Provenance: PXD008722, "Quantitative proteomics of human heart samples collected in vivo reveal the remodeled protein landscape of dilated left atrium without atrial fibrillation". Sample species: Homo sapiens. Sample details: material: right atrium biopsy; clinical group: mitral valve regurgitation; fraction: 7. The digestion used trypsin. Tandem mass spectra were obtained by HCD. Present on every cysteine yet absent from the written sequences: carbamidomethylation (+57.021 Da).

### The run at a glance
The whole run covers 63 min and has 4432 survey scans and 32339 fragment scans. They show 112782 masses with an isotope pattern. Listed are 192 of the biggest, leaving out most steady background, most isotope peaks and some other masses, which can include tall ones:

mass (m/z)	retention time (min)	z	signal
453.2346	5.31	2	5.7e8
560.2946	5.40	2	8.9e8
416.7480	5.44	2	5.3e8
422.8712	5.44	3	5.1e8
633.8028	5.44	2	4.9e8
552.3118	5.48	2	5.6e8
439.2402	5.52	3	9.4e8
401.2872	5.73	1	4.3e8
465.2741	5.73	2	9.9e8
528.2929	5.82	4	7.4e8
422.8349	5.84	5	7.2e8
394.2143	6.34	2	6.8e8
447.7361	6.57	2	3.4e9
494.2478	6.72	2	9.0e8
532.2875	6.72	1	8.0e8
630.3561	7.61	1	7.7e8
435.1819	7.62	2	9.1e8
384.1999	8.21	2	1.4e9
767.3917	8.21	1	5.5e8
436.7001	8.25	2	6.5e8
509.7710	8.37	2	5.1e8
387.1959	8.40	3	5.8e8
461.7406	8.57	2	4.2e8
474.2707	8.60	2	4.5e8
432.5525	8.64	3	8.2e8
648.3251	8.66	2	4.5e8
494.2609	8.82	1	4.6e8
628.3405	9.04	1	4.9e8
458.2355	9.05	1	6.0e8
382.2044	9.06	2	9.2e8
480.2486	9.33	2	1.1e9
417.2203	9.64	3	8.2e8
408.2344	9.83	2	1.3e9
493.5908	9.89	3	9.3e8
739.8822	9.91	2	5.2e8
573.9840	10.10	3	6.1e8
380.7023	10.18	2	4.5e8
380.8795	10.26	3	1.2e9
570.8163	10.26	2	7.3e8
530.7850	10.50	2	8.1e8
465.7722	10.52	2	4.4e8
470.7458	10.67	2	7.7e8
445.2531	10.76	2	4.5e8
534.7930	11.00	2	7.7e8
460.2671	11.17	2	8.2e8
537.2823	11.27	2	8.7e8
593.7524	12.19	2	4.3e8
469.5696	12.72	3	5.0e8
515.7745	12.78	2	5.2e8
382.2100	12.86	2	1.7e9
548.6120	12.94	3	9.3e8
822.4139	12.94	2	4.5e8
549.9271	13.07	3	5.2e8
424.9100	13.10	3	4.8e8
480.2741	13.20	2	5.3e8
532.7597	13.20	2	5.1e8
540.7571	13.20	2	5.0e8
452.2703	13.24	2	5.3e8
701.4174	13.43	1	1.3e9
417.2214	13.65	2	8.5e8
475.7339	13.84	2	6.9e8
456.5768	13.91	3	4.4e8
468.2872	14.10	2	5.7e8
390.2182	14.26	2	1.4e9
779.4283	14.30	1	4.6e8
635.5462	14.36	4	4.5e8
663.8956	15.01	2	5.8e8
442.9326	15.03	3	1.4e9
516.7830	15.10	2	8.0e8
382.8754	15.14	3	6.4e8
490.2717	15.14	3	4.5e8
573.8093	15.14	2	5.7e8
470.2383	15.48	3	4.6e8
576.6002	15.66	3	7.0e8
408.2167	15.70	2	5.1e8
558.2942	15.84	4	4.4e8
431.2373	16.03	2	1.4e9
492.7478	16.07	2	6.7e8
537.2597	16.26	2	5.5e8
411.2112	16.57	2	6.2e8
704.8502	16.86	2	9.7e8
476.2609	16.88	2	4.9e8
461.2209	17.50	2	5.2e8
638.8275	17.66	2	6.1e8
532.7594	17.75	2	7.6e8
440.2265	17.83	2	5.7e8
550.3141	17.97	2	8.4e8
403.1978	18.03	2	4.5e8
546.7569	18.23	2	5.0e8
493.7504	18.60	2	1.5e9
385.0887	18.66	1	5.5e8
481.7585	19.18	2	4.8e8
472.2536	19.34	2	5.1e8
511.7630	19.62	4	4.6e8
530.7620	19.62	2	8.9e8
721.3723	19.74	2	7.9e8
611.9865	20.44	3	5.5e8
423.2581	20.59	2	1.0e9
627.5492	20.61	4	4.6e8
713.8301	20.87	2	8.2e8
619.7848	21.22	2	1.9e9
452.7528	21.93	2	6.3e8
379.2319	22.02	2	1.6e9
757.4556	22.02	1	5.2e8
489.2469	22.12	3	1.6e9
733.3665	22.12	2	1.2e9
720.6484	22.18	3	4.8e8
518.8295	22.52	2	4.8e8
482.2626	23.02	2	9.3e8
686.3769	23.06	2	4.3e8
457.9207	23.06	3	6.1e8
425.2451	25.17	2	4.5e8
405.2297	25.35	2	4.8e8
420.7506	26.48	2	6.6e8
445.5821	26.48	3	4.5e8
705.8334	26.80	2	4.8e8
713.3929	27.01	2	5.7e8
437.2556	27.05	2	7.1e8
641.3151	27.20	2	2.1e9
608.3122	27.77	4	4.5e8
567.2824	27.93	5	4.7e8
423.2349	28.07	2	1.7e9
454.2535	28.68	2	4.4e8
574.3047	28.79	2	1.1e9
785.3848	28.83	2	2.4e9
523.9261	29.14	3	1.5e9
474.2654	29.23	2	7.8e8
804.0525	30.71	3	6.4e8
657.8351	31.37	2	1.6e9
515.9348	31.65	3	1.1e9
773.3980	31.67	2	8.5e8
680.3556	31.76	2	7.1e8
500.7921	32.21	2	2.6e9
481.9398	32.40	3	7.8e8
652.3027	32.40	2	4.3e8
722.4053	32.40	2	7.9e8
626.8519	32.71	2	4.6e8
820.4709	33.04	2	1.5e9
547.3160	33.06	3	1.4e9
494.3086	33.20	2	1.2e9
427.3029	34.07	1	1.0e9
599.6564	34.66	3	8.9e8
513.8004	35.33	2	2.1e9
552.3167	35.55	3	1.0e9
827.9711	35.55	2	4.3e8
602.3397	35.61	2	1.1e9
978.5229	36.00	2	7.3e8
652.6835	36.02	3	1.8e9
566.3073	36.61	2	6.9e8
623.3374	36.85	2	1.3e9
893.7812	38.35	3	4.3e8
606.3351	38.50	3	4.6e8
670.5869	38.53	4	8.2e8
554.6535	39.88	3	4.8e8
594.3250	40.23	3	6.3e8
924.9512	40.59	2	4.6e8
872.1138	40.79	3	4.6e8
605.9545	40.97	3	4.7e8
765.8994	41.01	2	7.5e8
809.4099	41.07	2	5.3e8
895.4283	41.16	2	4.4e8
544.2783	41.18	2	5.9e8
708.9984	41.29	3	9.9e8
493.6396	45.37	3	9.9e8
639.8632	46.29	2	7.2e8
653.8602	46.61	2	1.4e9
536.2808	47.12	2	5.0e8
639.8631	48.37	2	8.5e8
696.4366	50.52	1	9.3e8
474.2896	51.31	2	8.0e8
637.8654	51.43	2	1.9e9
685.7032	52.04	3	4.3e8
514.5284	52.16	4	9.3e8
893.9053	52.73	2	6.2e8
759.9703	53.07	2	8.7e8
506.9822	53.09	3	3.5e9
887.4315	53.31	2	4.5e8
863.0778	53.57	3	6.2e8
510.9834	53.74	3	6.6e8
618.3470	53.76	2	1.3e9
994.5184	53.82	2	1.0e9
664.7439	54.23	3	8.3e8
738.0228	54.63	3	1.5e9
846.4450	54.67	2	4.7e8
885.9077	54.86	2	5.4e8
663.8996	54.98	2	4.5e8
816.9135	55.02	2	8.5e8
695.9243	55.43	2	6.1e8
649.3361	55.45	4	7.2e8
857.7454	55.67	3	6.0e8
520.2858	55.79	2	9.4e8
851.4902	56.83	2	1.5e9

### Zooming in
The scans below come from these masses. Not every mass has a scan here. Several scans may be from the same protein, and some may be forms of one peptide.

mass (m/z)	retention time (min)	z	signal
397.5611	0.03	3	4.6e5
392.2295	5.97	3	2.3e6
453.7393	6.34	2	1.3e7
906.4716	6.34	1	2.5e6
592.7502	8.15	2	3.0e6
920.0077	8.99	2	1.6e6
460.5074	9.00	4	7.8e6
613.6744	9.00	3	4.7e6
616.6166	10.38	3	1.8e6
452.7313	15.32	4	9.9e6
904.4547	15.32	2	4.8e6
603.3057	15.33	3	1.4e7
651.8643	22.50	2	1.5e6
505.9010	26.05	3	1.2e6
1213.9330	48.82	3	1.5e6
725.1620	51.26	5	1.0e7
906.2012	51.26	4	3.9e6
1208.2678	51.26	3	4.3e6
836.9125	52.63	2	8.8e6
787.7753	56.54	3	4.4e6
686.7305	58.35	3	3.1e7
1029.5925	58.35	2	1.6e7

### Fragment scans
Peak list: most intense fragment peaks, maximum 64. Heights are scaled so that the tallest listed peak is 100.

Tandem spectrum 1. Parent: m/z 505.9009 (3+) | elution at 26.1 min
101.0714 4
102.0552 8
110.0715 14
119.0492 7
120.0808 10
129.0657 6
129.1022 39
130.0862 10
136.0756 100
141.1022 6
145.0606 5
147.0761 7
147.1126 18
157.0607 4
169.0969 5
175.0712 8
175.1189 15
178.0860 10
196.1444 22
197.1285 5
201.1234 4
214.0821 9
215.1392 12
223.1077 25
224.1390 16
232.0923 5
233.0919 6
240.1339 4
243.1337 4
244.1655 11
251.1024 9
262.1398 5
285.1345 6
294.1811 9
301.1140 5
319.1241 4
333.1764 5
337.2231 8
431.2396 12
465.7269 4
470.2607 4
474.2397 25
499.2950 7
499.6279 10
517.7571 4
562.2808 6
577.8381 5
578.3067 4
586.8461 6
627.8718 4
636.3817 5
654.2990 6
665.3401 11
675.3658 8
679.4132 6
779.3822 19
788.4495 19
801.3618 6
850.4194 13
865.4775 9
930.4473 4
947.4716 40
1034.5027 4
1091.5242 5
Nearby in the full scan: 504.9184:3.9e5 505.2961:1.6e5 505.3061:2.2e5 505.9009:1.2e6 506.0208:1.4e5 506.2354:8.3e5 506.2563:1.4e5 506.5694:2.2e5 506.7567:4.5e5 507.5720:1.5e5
Peaks accounted for: y(1) +K 147.1126, y(2) +F 294.1811, y(3) +H 431.2396, y(4) +F 578.3067, y(5) +S 665.3401, y(5)++ 333.1764, y(6) +N 779.3822, y(7) +A 850.4194, y(8) +P 947.4716, y(8)++ 474.2397, y(9) +S 1034.5027, y(9)++ 517.7571, y(10) +G 1091.5242, b(2) +YS 251.1024, y(1)-H2O 129.1022, y(1)-NH3 130.0862, y(8)-NH3 930.4473, y(8)-NH3++ 465.7269, b(2)-H2O 233.0919, a(2) 223.1077, int. PA-CO 141.1022, int. SG 145.0606, int. SS-CO 147.0761, int. SS-H2O 157.0607, int. PA 169.0969, int. SS 175.0712, int. SSG-H2O 214.0821, int. SSG 232.0923, int. FH 285.1345, int. SSSG 319.1241, int. PANSFH 654.2990, imm. H 110.0715, imm. F 120.0808, imm. Y 136.0756
Suggested sequence: YSSSGSPANSFHFK
Probability: 99%
Protein: Eukaryotic elongation factor 2 kinase (EEF2K, O00418)

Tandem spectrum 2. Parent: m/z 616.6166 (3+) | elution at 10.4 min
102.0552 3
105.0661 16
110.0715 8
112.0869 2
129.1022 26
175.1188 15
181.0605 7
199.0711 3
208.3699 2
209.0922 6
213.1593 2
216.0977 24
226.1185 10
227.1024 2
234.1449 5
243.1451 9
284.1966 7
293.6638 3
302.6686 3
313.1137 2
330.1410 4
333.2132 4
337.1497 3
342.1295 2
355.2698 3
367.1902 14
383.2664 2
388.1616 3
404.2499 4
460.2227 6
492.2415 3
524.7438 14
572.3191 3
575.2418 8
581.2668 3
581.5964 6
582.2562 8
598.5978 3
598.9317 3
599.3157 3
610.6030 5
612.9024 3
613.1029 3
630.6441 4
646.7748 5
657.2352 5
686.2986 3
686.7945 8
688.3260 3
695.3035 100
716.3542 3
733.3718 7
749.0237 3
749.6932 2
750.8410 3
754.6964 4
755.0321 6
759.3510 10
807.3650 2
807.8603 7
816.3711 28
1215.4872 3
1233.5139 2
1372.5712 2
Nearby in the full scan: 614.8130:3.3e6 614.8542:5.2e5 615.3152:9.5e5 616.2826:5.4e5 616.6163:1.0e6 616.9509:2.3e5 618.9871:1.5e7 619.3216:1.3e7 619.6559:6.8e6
Peaks accounted for: none
Suggested sequence: none found

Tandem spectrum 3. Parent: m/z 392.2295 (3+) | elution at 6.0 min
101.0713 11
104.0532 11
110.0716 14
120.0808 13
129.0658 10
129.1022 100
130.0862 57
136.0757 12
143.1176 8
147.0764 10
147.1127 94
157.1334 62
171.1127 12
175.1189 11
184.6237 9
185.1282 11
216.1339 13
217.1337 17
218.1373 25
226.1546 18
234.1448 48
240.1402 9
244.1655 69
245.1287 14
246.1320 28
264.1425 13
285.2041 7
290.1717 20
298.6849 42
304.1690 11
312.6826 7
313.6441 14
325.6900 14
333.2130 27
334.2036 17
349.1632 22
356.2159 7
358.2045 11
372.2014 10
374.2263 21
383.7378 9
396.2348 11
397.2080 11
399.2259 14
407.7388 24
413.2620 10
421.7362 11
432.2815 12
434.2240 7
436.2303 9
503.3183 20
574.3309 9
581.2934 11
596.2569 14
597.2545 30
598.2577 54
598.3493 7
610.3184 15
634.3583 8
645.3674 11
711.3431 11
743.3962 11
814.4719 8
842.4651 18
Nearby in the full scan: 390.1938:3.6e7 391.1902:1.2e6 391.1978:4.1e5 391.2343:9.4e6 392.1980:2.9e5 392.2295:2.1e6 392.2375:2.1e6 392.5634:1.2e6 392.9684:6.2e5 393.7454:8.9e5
Peaks accounted for: y(1) +K 147.1127, y(2) +S 234.1448, y(3) +V 333.2130, y(4) +V 432.2815, y(5) +A 503.3183, y(6) +M 634.3583, b(2) +RK 285.2041, b(3) +Q 413.2620, b(6) +QMA 743.3962, b(6)++ 372.2014, b(7) +V 842.4651, b(7)++ 421.7362, y(1)-H2O 129.1022, y(1)-NH3 130.0862, y(2)-H2O 216.1339, b(3)-NH3 396.2348, a(7) 814.4719, imm. Q 101.0713, imm. M 104.0532
Suggested sequence: RKQQMAVVSK
Probability: 99%
Protein: Aminomethyltransferase, mitochondrial (AMT, P48728)

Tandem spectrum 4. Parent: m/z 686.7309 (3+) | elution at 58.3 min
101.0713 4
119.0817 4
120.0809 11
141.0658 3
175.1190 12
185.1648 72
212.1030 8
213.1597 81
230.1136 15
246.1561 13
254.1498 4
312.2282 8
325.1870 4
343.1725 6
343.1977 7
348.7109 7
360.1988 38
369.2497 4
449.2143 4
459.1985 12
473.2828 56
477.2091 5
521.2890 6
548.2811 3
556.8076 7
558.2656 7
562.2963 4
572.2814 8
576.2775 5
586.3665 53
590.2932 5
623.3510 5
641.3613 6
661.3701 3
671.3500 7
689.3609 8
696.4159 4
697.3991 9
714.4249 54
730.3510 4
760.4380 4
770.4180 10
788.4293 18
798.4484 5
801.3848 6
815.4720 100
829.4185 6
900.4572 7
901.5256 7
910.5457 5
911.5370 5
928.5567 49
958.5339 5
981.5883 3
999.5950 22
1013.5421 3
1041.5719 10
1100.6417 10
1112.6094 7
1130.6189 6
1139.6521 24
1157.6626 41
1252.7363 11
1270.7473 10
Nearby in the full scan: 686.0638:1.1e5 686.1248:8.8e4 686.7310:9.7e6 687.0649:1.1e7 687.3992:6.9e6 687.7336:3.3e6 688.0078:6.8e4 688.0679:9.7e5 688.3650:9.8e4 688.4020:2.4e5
Peaks accounted for: y(1) +R 175.1190, y(2) +A 246.1561, y(3) +N 360.1988, y(4) +L 473.2828, y(5) +L 586.3665, y(6) +Q 714.4249, y(7) +T 815.4720, y(8) +L 928.5567, y(9) +A 999.5950, y(10) +T 1100.6417, y(11) +G 1157.6626, y(12) +I 1270.7473, b(2) +VL 213.1597, b(3) +V 312.2282, b(4) +G 369.2497, b(8) 641.3613, b(9) +F 788.4293, b(11) +IG 958.5339, b(13) +TA 1130.6189, y(3)-NH3 343.1725, y(6)-NH3 697.3991, y(7)-NH3 798.4484, y(8)-H2O 910.5457, y(8)-NH3 911.5370, y(9)-H2O 981.5883, y(11)-H2O 1139.6521, y(12)-H2O 1252.7363, b(8)-H2O 623.3510, b(9)-H2O 770.4180, b(12)-H2O 1041.5719, b(13)-H2O 1112.6094, a(2) 185.1648, a(9) 760.4380, int. TQ-H2O 212.1030, int. TQ 230.1136, int. LTQ-H2O 325.1870, int. LTQ 343.1977, imm. Q 101.0713, imm. F 120.0809
Suggested sequence: VLVGGGTGFIGTALTQLLNAR
Probability: 99%
Protein: Epimerase family protein SDR39U1 (SDR39U1, Q9NRG7)

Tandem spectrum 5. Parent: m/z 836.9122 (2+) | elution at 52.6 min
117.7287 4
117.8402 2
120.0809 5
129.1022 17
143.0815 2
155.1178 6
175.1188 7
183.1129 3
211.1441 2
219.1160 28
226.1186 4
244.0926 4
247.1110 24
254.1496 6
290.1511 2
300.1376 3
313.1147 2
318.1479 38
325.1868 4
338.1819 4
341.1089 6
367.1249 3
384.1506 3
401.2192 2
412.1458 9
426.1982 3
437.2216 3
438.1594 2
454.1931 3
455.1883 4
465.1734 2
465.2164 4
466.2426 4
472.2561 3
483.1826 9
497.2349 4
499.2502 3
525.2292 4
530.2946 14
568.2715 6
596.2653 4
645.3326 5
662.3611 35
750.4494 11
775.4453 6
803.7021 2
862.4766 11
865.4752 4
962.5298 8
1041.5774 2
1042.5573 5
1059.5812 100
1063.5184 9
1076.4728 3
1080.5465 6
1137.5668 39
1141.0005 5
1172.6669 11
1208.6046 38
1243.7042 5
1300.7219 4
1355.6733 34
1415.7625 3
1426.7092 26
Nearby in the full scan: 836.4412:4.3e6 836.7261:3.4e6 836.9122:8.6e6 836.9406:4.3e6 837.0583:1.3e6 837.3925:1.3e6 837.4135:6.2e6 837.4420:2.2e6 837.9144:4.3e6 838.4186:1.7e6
Peaks accounted for: y(1) +R 175.1188, y(2) +Y 338.1819, y(3) +Q 466.2426, y(5) +PV 662.3611, y(6) +L 775.4453, y(7) +S 862.4766, y(8) +W(diox) 1080.5465, y(9) +G 1137.5668, y(10) +A 1208.6046, y(11) +F 1355.6733, y(12) +A 1426.7092, b(2) +M(ox)V 247.1110, b(3) +A 318.1479, b(4) +F 465.2164, y(5)-NH3 645.3326, y(8)-NH3 1063.5184, b(2)-CH4SO 183.1129, b(3)-CH4SO 254.1496, b(3)-H2O 300.1376, b(4)-CH4SO 401.2192, b(5)-CH4SO 472.2561, a(2) 219.1160, a(3) 290.1511, a(4) 437.2216, int. LP 211.1441, int. PVQ 325.1868, imm. F 120.0809
Suggested sequence: M(ox)VAFAGW(diox)SLPVQYR
Probability: 90%
Protein: Aminomethyltransferase, mitochondrial (AMT, P48728)

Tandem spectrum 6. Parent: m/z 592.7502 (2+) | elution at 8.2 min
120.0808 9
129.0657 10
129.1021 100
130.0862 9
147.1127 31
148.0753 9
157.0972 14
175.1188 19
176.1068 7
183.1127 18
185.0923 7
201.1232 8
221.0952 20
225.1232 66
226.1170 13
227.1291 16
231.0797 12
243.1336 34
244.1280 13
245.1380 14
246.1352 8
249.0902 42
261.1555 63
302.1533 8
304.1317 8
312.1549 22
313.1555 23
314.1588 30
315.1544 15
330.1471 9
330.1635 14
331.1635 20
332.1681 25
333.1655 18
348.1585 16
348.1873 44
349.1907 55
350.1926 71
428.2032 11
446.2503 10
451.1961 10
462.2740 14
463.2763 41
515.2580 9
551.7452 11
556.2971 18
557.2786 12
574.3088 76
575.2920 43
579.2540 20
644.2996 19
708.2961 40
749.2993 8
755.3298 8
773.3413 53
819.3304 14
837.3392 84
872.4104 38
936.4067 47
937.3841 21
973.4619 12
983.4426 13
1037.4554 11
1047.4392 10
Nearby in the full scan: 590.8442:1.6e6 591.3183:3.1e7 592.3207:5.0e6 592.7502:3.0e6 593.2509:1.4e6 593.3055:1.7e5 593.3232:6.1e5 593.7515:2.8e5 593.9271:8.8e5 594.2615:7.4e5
Peaks accounted for: y(1) +R 175.1188, y(3) +M(ox)E 451.1961, y(4) +Q 579.2540, y(5) +E 708.2961, y(6) +E 837.3392, y(7) +V 936.4067, y(8) +T 1037.4554, b(2) +M(ox)T 249.0902, b(3) +V 348.1585, y(4)-CH4SO 515.2580, y(5)-CH4SO 644.2996, y(6)-CH4SO 773.3413, y(6)-H2O 819.3304, y(7)-CH4SO 872.4104, y(8)-CH4SO 973.4619, b(2)-CH4SO 185.0923, b(2)-H2O 231.0797, b(3)-H2O 330.1471, a(2) 221.0952, int. TVE-H2O 312.1549, int. TVE 330.1635
Suggested sequence: M(ox)TVEEQM(ox)ER
Probability: 99%
Protein: Pleckstrin homology domain-containing family A member 5 (PLEKHA5, Q9HAU0)

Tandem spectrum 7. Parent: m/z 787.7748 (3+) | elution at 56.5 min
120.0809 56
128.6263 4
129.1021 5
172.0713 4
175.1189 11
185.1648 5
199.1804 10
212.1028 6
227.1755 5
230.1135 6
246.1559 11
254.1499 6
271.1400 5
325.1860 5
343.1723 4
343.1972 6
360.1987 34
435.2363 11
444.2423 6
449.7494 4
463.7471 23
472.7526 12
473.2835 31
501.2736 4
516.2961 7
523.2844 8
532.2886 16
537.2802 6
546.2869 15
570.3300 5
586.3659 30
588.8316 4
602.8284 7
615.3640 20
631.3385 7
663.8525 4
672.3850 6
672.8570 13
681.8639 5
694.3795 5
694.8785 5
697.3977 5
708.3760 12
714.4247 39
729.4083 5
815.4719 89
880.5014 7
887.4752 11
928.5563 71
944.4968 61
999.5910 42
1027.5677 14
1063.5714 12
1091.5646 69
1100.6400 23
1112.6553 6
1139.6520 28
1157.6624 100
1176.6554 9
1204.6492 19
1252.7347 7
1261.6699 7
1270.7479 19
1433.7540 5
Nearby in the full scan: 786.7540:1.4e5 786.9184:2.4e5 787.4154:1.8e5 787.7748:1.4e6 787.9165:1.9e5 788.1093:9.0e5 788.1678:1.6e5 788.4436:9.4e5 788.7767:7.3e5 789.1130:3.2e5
Against scan 4, the neutral mass is about 303.13 Da heavier. Shared peaks include scan 4's y(5), y(6), y(7), y(8), y(9), y(10), y(11) and y(12). Moved by the same mass: that scan's b(2) to 516.2961 (b(4) here), b(3) to 615.3640 (b(5) here), b(4) to 672.3850 (b(6) here), b(8) to 944.4968 (b(10) here), b(9) to 1091.5646 (b(11) here).
Peaks accounted for: y(1) +R 175.1189, y(2) +A 246.1559, y(3) +N 360.1987, y(4) +L 473.2835, y(5) +L 586.3659, y(6) +Q 714.4247, y(7) +T 815.4719, y(8) +L 928.5563, y(9) +A 999.5910, y(10) +T 1100.6400, y(11) +G 1157.6624, y(12) +I 1270.7479, b(4) 516.2961, b(5) +V 615.3640, b(6) +G 672.3850, b(7) +G 729.4083, b(9) +GT 887.4752, b(9)++ 444.2423, b(10) +G 944.4968, b(10)++ 472.7526, b(11) +F 1091.5646, b(11)++ 546.2869, b(12) +I 1204.6492, b(12)++ 602.8284, b(13) +G 1261.6699, b(13)++ 631.3385, b(14)++ +T 681.8639, b(15) +A 1433.7540, y(3)-NH3 343.1723, y(6)-NH3 697.3977, y(11)-H2O 1139.6520, y(11)-H2O++ 570.3300, y(12)-H2O 1252.7347, b(9)-H2O++ 435.2363, b(10)-CH4SO 880.5014, b(10)-H2O++ 463.7471, b(11)-CH4SO 1027.5677, b(11)-H2O++ 537.2802, b(14)-H2O++ 672.8570, b(15)-H2O++ 708.3760, a(11) 1063.5714, a(12) 1176.6554, int. GGG 172.0713, int. LL-CO 199.1804, int. TQ-H2O 212.1028, int. LL 227.1755, int. TQ 230.1135, int. VGGG 271.1400, int. LTQ-H2O 325.1860, int. LTQ 343.1972, imm. F 120.0809
Suggested sequence: M(ox)RVLVGGGTGFIGTALTQLLNAR
Probability: 99%
Protein: Epimerase family protein SDR39U1 (SDR39U1, Q9NRG7)

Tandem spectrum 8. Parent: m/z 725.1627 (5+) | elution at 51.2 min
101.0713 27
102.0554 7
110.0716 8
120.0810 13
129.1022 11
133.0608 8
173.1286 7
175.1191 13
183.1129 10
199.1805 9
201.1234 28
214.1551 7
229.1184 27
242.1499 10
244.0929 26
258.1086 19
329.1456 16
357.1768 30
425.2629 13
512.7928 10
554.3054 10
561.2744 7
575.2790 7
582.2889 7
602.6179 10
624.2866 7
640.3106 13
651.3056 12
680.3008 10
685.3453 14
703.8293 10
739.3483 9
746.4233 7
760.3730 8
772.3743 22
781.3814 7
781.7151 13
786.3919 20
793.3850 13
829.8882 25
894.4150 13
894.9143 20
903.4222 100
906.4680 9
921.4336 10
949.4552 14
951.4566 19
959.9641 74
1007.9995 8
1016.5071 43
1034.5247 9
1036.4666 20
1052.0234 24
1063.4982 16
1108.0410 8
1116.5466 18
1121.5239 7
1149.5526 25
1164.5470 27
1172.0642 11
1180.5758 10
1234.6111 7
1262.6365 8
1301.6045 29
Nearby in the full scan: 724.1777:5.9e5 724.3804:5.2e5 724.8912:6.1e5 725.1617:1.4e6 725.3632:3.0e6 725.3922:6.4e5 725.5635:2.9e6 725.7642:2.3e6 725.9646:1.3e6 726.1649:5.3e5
Peaks accounted for: y(1) +R 175.1191, y(3) +HI 425.2629, y(4) +E 554.3054, y(5) +M 685.3453, y(6) +T 786.3919, y(7) +Y 949.4552, y(8) +N 1063.4982, y(9) +T 1164.5470, y(10) +H 1301.6045, y(10)++ 651.3056, y(12)++ +NK 772.3743, y(13)++ +D 829.8882, y(14)++ +F 903.4222, y(14)+++ 602.6179, y(15)++ +I 959.9641, y(15)+++ 640.3106, y(16)++ +L 1016.5071, y(17)++ +A 1052.0234, y(18)++ +E 1116.5466, y(19)++ +Q 1180.5758, b(2) +ID 229.1184, b(3) +Q 357.1768, b(9) 1036.4666, b(10) +L 1149.5526, b(10)++ 575.2790, b(11) +I 1262.6365, b(13)++ +QE 760.3730, y(14)-H2O++ 894.4150, y(14)-NH3++ 894.9143, y(15)-NH3++ 951.4566, y(16)-NH3++ 1007.9995, y(18)-NH3++ 1108.0410, y(19)-NH3++ 1172.0642, a(2) 201.1234, int. QL-CO 214.1551, int. QL 242.1499, int. DQ 244.0929, int. QE 258.1086, int. QEA 329.1456, imm. Q 101.0713, imm. E 102.0554, imm. H 110.0716, imm. F 120.0810
Suggested sequence: IDQLEGDHQLIQEALIFDNKHTNYTMEHIR
Probability: 99%
Protein: Alpha-actinin-1 (ACTN1, P12814)

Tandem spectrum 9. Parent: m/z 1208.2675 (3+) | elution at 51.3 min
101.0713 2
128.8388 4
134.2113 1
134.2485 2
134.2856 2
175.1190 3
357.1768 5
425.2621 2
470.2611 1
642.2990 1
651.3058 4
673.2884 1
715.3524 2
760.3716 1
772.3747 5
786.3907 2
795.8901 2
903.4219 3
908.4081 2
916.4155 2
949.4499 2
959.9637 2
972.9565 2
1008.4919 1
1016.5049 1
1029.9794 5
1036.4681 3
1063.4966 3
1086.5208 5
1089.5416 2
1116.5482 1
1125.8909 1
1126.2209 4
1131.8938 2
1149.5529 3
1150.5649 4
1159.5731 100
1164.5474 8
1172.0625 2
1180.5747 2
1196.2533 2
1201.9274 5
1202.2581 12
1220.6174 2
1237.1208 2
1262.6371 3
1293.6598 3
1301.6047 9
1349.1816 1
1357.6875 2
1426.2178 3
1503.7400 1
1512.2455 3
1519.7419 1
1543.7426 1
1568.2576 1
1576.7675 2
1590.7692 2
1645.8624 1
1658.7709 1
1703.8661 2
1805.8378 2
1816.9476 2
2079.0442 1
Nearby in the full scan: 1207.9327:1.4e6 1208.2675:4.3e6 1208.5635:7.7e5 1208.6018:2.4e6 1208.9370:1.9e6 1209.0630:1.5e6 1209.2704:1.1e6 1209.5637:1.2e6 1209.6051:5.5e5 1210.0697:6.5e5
Peaks accounted for: y(1) +R 175.1190, y(3) +HI 425.2621, y(6) +TME 786.3907, y(7) +Y 949.4499, y(8) +N 1063.4966, y(9) +T 1164.5474, y(10) +H 1301.6047, y(10)++ 651.3058, y(11)++ +K 715.3524, y(12) +N 1543.7426, y(12)++ 772.3747, y(13) +D 1658.7709, y(14) +F 1805.8378, y(14)++ 903.4219, y(15)++ +I 959.9637, y(16)++ +L 1016.5049, y(18)++ +EA 1116.5482, y(19)++ +Q 1180.5747, y(20)++ +I 1237.1208, y(21)++ +L 1293.6598, y(22)++ +Q 1357.6875, y(23)++ +H 1426.2178, y(25)++ +GD 1512.2455, y(26)++ +E 1576.7675, y(28)+++ +QL 1131.8938, b(3) +IDQ 357.1768, b(4) +L 470.2611, b(8) 908.4081, b(9) +Q 1036.4681, b(10) +L 1149.5529, b(11) +I 1262.6371, b(13) +QE 1519.7419, b(13)++ 760.3716, b(14) +A 1590.7692, b(14)++ 795.8901, b(15) +L 1703.8661, b(16) +I 1816.9476, b(18) +FD 2079.0442, y(10)-H2O++ 642.2990, y(19)-NH3++ 1172.0625, y(22)-NH3++ 1349.1816, y(25)-NH3++ 1503.7400, y(26)-NH3++ 1568.2576, b(21)-H2O++ 1220.6174, precursor-H2O+++ 1201.9274, precursor-NH3+++ 1202.2581, imm. Q 101.0713, b(10) M+1 1150.5649
Suggested sequence: IDQLEGDHQLIQEALIFDNKHTNYTMEHIR at M+1
Probability: 99%
Protein: Alpha-actinin-1 (ACTN1, P12814)

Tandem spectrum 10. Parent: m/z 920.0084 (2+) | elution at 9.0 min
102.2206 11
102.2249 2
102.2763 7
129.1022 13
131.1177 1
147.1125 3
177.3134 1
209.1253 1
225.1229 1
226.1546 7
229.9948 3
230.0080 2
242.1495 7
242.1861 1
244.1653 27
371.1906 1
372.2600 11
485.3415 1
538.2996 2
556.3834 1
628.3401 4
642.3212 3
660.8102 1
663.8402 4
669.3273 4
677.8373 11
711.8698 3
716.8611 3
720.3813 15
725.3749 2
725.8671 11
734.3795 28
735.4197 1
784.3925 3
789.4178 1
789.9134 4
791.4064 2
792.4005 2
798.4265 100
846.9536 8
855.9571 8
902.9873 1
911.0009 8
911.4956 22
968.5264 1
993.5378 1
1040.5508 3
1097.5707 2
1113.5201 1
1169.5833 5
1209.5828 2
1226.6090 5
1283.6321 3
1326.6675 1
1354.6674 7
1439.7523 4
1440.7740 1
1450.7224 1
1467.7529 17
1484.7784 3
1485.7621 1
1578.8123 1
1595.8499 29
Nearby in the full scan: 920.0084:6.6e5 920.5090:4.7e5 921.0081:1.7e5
Peaks accounted for: y(1) +K 147.1125, y(2) +P 244.1653, y(3) +K 372.2600, y(4) +L 485.3415, y(5) +A 556.3834, b(2) +LQ 242.1495, b(3) +E 371.1906, b(6) +EQR 784.3925, b(8) +KQ 1040.5508, b(9) +E 1169.5833, b(10) +N 1283.6321, b(10)++ 642.3212, b(11) +A 1354.6674, b(11)++ 677.8373, b(12) +L 1467.7529, b(12)++ 734.3795, b(13) +K 1595.8499, b(13)++ 798.4265, b(14)++ +P 846.9536, y(1)-H2O 129.1022, y(2)-H2O 226.1546, b(2)-NH3 225.1229, b(11)-NH3++ 669.3273, b(12)-NH3 1450.7224, b(12)-H2O++ 725.3749, b(12)-NH3++ 725.8671, b(13)-NH3 1578.8123, b(13)-H2O++ 789.4178, b(13)-NH3++ 789.9134, a(11) 1326.6675, a(12) 1439.7523, precursor-H2O++ 911.0009, precursor-NH3++ 911.4956, int. LK 242.1861
Suggested sequence: LQEEQRKQENALKPK
Probability: 99%
Protein: Large ribosomal subunit protein mL52 (MRPL52, Q86TS9)

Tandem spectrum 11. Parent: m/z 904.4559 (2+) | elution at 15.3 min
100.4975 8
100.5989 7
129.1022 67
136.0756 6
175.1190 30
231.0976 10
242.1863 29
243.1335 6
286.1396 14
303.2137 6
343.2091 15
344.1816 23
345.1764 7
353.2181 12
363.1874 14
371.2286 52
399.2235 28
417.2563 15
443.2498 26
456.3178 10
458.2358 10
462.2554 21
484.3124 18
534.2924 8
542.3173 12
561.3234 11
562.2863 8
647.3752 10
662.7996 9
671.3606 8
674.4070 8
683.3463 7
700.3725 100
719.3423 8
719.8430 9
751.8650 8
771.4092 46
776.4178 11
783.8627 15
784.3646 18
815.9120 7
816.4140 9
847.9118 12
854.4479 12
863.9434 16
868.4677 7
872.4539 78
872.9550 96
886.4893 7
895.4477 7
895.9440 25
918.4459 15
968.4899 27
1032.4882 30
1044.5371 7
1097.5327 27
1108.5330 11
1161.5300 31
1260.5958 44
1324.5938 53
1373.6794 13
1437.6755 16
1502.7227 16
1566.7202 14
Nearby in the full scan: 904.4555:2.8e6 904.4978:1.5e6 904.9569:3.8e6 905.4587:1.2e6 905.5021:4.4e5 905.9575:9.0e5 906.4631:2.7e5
Peaks accounted for: y(1) +R 175.1190, y(2) +K 303.2137, y(3) +N 417.2563, y(6) +PGE 700.3725, y(7) +A 771.4092, y(8) +M(ox) 918.4459, y(9) +N 1032.4882, y(10) +E 1161.5300, y(11) +Y 1324.5938, y(11)++ 662.7996, y(12) +I 1437.6755, y(12)++ 719.3423, y(13) +E 1566.7202, y(13)++ 783.8627, y(14)++ +K 847.9118, b(2) +LK 242.1863, b(3) +E 371.2286, b(4) +I 484.3124, b(5) +Y 647.3752, b(6) +E 776.4178, b(9) +NM(ox)A 1108.5330, y(6)-NH3 683.3463, y(8)-CH4SO 854.4479, y(9)-CH4SO 968.4899, y(10)-CH4SO 1097.5327, y(11)-CH4SO 1260.5958, y(12)-CH4SO 1373.6794, y(13)-CH4SO 1502.7227, y(13)-CH4SO++ 751.8650, y(14)-CH4SO++ 815.9120, b(3)-H2O 353.2181, b(7)-H2O 872.4539, b(9)-CH4SO 1044.5371, a(4) 456.3178, precursor-H2O++ 895.4477, precursor-NH3++ 895.9440, int. EI 243.1335, int. KEIY 534.2924, imm. Y 136.0756, y(12)++ M+1 719.8430, y(13)++ M+1 784.3646, y(14)-CH4SO++ M+1 816.4140
Suggested sequence: LKEIYENM(ox)APGENKR
Probability: 99%
Protein: 26S proteasome non-ATPase regulatory subunit 2 (PSMD2, Q13200)

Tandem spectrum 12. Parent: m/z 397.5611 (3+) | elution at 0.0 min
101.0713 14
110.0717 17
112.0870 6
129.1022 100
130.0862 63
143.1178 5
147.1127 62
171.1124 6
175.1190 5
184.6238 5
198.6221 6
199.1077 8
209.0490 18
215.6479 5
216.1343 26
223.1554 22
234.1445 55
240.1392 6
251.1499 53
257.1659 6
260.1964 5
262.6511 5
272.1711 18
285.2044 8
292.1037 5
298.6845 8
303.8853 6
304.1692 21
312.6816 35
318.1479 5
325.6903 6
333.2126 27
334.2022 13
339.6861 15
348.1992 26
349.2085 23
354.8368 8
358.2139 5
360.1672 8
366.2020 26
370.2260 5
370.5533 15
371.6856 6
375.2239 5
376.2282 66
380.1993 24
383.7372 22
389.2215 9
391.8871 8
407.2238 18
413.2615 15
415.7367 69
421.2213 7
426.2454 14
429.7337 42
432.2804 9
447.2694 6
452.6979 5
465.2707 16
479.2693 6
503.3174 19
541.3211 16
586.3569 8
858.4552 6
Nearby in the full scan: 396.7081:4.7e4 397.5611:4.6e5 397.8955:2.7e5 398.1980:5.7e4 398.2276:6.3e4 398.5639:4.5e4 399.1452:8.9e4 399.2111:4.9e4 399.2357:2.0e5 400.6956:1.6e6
Compared with scan 3, the neutral mass is about 15.99 Da heavier. The peaks in common include that scan's b(2), b(3), y(1), y(2), y(3), y(4) and y(5). Moved by the same mass, divided by the ion's charge: scan 3's b(6)++ to 380.1993, b(7) to 858.4552, b(7)++ to 429.7337.
Peaks accounted for: y(1) +K 147.1127, y(2) +S 234.1445, y(3) +V 333.2126, y(4) +V 432.2804, y(5) +A 503.3174, b(2) +RK 285.2044, b(3) +Q 413.2615, b(4) +Q 541.3211, b(6)++ +M(ox)A 380.1993, b(7) +V 858.4552, b(7)++ 429.7337, b(8)++ +V 479.2693, y(1)-H2O 129.1022, y(1)-NH3 130.0862, y(2)-H2O 216.1343, y(6)-CH4SO 586.3569, b(3)-NH3++ 198.6221, b(4)-NH3++ 262.6511, b(6)-NH3++ 371.6856, b(7)-NH3++ 421.2213, precursor-CH4SO+++ 376.2282, precursor-NH3+++ 391.8871, int. M(ox)AV 318.1479, imm. Q 101.0713, imm. R-NH3 112.0870
Suggested sequence: RKQQM(ox)AVVSK
Probability: 99%
Protein: Aminomethyltransferase, mitochondrial (AMT, P48728)

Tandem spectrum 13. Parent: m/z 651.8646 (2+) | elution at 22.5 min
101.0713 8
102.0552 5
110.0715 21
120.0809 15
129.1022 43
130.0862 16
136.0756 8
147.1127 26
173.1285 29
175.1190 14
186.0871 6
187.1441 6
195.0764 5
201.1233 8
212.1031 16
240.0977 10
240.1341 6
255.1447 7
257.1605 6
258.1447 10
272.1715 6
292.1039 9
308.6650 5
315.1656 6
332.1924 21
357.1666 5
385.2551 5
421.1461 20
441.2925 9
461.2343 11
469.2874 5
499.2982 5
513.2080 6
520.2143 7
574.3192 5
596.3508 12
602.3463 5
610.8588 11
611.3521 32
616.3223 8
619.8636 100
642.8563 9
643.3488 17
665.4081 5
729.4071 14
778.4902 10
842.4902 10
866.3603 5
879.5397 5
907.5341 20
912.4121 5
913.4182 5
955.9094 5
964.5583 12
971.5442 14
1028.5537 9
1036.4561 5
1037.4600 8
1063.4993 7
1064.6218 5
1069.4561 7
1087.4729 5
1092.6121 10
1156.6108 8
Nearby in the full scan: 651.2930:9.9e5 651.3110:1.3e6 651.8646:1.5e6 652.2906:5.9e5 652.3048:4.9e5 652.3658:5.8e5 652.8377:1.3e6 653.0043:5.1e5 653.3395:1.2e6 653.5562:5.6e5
Peaks accounted for: y(1) +K 147.1127, y(3) +GQ 332.1924, y(4) +E 461.2343, y(5) +L 574.3192, b(4) 469.2874, b(5) +M(ox) 616.3223, b(5)++ 308.6650, b(6) +L 729.4071, b(7) +L 842.4902, b(9) +EG 1028.5537, b(10) +Q 1156.6108, y(1)-H2O 129.1022, y(1)-NH3 130.0862, y(2)-H2O 257.1605, y(2)-NH3 258.1447, y(3)-NH3 315.1656, b(6)-CH4SO 665.4081, b(7)-CH4SO 778.4902, b(8)-CH4SO 907.5341, b(9)-CH4SO 964.5583, b(10)-CH4SO 1092.6121, a(1) 101.0713, a(4) 441.2925, precursor-CH4SO++ 619.8636, precursor-H2O++ 642.8563, precursor-NH3++ 643.3488, imm. E 102.0552
Suggested sequence: QRAIM(ox)LLEGQK
Probability: 99%
Protein: Epimerase family protein SDR39U1 (SDR39U1, Q9NRG7)

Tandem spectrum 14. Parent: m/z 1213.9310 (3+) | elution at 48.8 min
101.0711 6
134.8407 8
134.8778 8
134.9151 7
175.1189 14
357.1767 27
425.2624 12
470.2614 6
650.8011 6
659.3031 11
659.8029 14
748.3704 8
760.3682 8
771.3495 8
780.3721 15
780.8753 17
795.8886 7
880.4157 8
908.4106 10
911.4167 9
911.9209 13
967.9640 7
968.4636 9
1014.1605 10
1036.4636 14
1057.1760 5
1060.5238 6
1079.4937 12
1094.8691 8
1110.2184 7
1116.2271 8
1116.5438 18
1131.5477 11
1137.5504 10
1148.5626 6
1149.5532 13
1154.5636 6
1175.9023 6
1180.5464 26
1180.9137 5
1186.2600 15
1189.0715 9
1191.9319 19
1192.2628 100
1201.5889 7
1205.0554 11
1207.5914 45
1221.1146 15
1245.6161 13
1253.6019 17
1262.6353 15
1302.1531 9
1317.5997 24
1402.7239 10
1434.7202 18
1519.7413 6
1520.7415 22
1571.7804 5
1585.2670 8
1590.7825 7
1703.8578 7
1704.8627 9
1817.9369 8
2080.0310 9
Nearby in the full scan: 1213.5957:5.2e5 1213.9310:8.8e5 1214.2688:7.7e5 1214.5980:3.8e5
Peaks accounted for: y(1) +R 175.1189, y(3) +HI 425.2624, y(8) 1079.4937, y(9) +T 1180.5464, y(10) +H 1317.5997, y(10)++ 659.3031, y(12)++ +N(deam)K 780.8753, y(14)++ +FD 911.9209, y(15)++ +I 968.4636, y(17)++ +AL 1060.5238, y(19)++ +QE 1189.0715, y(20)++ +I 1245.6161, y(21)++ +L 1302.1531, y(23)++ +HQ 1434.7202, y(25)++ +GD 1520.7415, y(26)++ +E 1585.2670, y(27)+++ +L 1094.8691, y(28)+++ +Q 1137.5504, y(29)+++ +D 1175.9023, b(3) +IDQ 357.1767, b(4) +L 470.2614, b(7) +EGD 771.3495, b(8) +H 908.4106, b(9) +Q 1036.4636, b(10) +L 1149.5532, b(11) +I 1262.6353, b(13) +QE 1519.7413, b(13)++ 760.3682, b(14) +A 1590.7825, b(14)++ 795.8886, b(15) +L 1703.8578, y(10)-CH4SO 1253.6019, y(10)-NH3++ 650.8011, y(18)-NH3++ 1116.5438, b(10)-H2O 1131.5477, b(21)-H2O++ 1221.1146, a(8) 880.4157, precursor-CH4SO+++ 1192.2628, precursor-H2O+++ 1207.5914, imm. Q 101.0711, y(10)++ M+1 659.8029, b(15) M+1 1704.8627
Suggested sequence: IDQLEGDHQLIQEALIFDN(deam)KHTNYTM(ox)EHIR at M+1
Probability: 90%
Protein: Alpha-actinin-1 (ACTN1, P12814)

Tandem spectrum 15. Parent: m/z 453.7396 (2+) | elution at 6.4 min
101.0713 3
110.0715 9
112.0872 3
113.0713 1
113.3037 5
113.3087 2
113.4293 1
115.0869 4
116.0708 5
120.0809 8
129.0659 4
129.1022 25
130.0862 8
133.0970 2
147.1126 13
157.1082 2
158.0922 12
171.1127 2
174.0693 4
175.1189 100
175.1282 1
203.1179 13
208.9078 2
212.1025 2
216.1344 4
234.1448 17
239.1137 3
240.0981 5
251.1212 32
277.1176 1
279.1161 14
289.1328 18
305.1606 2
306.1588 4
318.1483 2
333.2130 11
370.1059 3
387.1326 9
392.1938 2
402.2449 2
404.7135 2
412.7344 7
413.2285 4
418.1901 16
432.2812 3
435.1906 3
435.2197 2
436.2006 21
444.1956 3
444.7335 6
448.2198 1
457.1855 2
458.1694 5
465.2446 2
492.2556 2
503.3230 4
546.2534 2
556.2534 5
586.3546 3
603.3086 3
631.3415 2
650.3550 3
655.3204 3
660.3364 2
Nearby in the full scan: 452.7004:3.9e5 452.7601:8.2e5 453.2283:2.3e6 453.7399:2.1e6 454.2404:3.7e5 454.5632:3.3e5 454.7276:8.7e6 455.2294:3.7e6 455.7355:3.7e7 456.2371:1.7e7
Relative to scan 12, this peptide measures about 284.20 Da lighter. Shared peaks include that scan's y(1), y(2), y(3), y(4) and y(5).
Peaks accounted for: y(1) +K 147.1126, y(2) +S 234.1448, y(3) +V 333.2130, y(4) +V 432.2812, y(5) +A 503.3230, y(6) +M(ox) 650.3550, y(1)-H2O 129.1022, y(1)-NH3 130.0862, y(2)-H2O 216.1344, y(6)-CH4SO 586.3546, b(2)-H2O 239.1137, b(2)-NH3 240.0981, b(3)-NH3 387.1326, b(4)-H2O 457.1855, b(4)-NH3 458.1694, b(5)-H2O 556.2534, b(6)-H2O 655.3204, a(1) 101.0713, precursor-H2O++ 444.7335, int. M(ox)AV 318.1483
Suggested sequence: QQM(ox)AVVSK
Probability: 99%
Protein: Aminomethyltransferase, mitochondrial (AMT, P48728)

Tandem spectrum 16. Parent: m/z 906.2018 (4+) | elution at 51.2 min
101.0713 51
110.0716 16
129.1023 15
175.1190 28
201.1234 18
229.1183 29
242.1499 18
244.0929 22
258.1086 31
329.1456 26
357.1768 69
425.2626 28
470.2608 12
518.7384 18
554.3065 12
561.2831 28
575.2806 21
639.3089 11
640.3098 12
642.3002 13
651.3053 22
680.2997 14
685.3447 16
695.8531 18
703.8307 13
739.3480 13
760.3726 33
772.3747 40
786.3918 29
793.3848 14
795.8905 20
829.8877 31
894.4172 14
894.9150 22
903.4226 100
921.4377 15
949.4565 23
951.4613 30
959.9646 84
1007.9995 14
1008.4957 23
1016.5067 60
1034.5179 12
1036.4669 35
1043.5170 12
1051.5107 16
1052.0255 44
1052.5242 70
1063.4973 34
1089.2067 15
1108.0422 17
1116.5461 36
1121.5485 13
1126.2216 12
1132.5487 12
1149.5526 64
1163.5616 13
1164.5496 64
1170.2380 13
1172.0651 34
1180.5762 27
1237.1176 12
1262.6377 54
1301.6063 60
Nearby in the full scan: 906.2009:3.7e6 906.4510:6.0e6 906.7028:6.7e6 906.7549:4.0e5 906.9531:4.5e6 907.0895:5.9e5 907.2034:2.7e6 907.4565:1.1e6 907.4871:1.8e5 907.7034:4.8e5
The same neutral mass as scan 8, in a different charge state and at about the same time. Recurring here: scan 8's y(13)++, y(14)++, y(15)++, y(15)+++, y(16)++, y(17)++, y(18)++ and y(19)++.
Peaks accounted for: y(1) +R 175.1190, y(3) +HI 425.2626, y(4) +E 554.3065, y(5) +M 685.3447, y(6) +T 786.3918, y(7) +Y 949.4565, y(8) +N 1063.4973, y(9) +T 1164.5496, y(10) +H 1301.6063, y(10)++ 651.3053, y(12)++ +NK 772.3747, y(13)++ +D 829.8877, y(14)++ +F 903.4226, y(15)++ +I 959.9646, y(15)+++ 640.3098, y(16)++ +L 1016.5067, y(17)++ +A 1052.0255, y(18)++ +E 1116.5461, y(19)++ +Q 1180.5762, y(20)++ +I 1237.1176, y(25)+++ 1008.4957, y(26)+++ +E 1051.5107, y(27)+++ +L 1089.2067, y(29)+++ +DQ 1170.2380, b(2) +ID 229.1183, b(3) +Q 357.1768, b(4) +L 470.2608, b(9) 1036.4669, b(9)++ 518.7384, b(10) +L 1149.5526, b(10)++ 575.2806, b(11) +I 1262.6377, b(12)++ +Q 695.8531, b(13)++ +E 760.3726, b(14)++ +A 795.8905, y(10)-H2O++ 642.3002, y(14)-H2O++ 894.4172, y(14)-NH3++ 894.9150, y(16)-NH3++ 1007.9995, y(17)-NH3++ 1043.5170, y(18)-NH3++ 1108.0422, y(19)-NH3++ 1172.0651, a(2) 201.1234, int. QL 242.1499, int. DQ 244.0929, int. QE 258.1086, int. QEA 329.1456, imm. Q 101.0713, imm. H 110.0716, y(17)++ M+1 1052.5242
Suggested sequence: IDQLEGDHQLIQEALIFDNKHTNYTMEHIR
Probability: 99%
Protein: Alpha-actinin-1 (ACTN1, P12814)

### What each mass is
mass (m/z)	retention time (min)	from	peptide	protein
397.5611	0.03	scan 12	RKQQM(ox)AVVSK	AMT
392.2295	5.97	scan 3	RKQQMAVVSK	AMT
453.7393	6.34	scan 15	QQM(ox)AVVSK	AMT
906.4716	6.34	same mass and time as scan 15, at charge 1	QQM(ox)AVVSK	AMT
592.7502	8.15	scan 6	M(ox)TVEEQM(ox)ER	PLEKHA5
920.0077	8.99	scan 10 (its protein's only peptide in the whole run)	LQEEQRKQENALKPK	MRPL52 (rests on one peptide)
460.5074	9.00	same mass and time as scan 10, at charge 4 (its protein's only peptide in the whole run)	LQEEQRKQENALKPK	MRPL52 (rests on one peptide)
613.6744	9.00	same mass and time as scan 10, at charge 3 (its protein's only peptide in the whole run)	LQEEQRKQENALKPK	MRPL52 (rests on one peptide)
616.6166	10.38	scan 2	unassigned	-
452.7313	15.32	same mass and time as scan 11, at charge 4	LKEIYENM(ox)APGENKR	PSMD2
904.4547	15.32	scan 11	LKEIYENM(ox)APGENKR	PSMD2
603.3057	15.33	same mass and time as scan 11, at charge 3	LKEIYENM(ox)APGENKR	PSMD2
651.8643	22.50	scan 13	QRAIM(ox)LLEGQK	SDR39U1
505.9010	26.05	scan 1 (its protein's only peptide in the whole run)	YSSSGSPANSFHFK	EEF2K (rests on one peptide)
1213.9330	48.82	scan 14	IDQLEGDHQLIQEALIFDN(deam)KHTNYTM(ox)EHIR at M+1	ACTN1
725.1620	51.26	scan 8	IDQLEGDHQLIQEALIFDNKHTNYTMEHIR	ACTN1
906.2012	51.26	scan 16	IDQLEGDHQLIQEALIFDNKHTNYTMEHIR	ACTN1
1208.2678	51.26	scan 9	IDQLEGDHQLIQEALIFDNKHTNYTMEHIR at M+1	ACTN1
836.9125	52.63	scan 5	M(ox)VAFAGW(diox)SLPVQYR	AMT
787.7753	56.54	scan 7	M(ox)RVLVGGGTGFIGTALTQLLNAR	SDR39U1
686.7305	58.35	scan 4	VLVGGGTGFIGTALTQLLNAR	SDR39U1
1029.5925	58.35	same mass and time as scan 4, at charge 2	VLVGGGTGFIGTALTQLLNAR	SDR39U1

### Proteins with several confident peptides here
- Scans 3, 5, 12 and 15: 3 peptides of Aminomethyltransferase, mitochondrial (AMT, P48728). These scans cover residues 49-62 and 382-391 of its 403 residues.
- Scans 4, 7 and 13: 3 peptides of Epimerase family protein SDR39U1 (SDR39U1, Q9NRG7). These scans cover residues 1-23 and 256-266 of its 293 residues.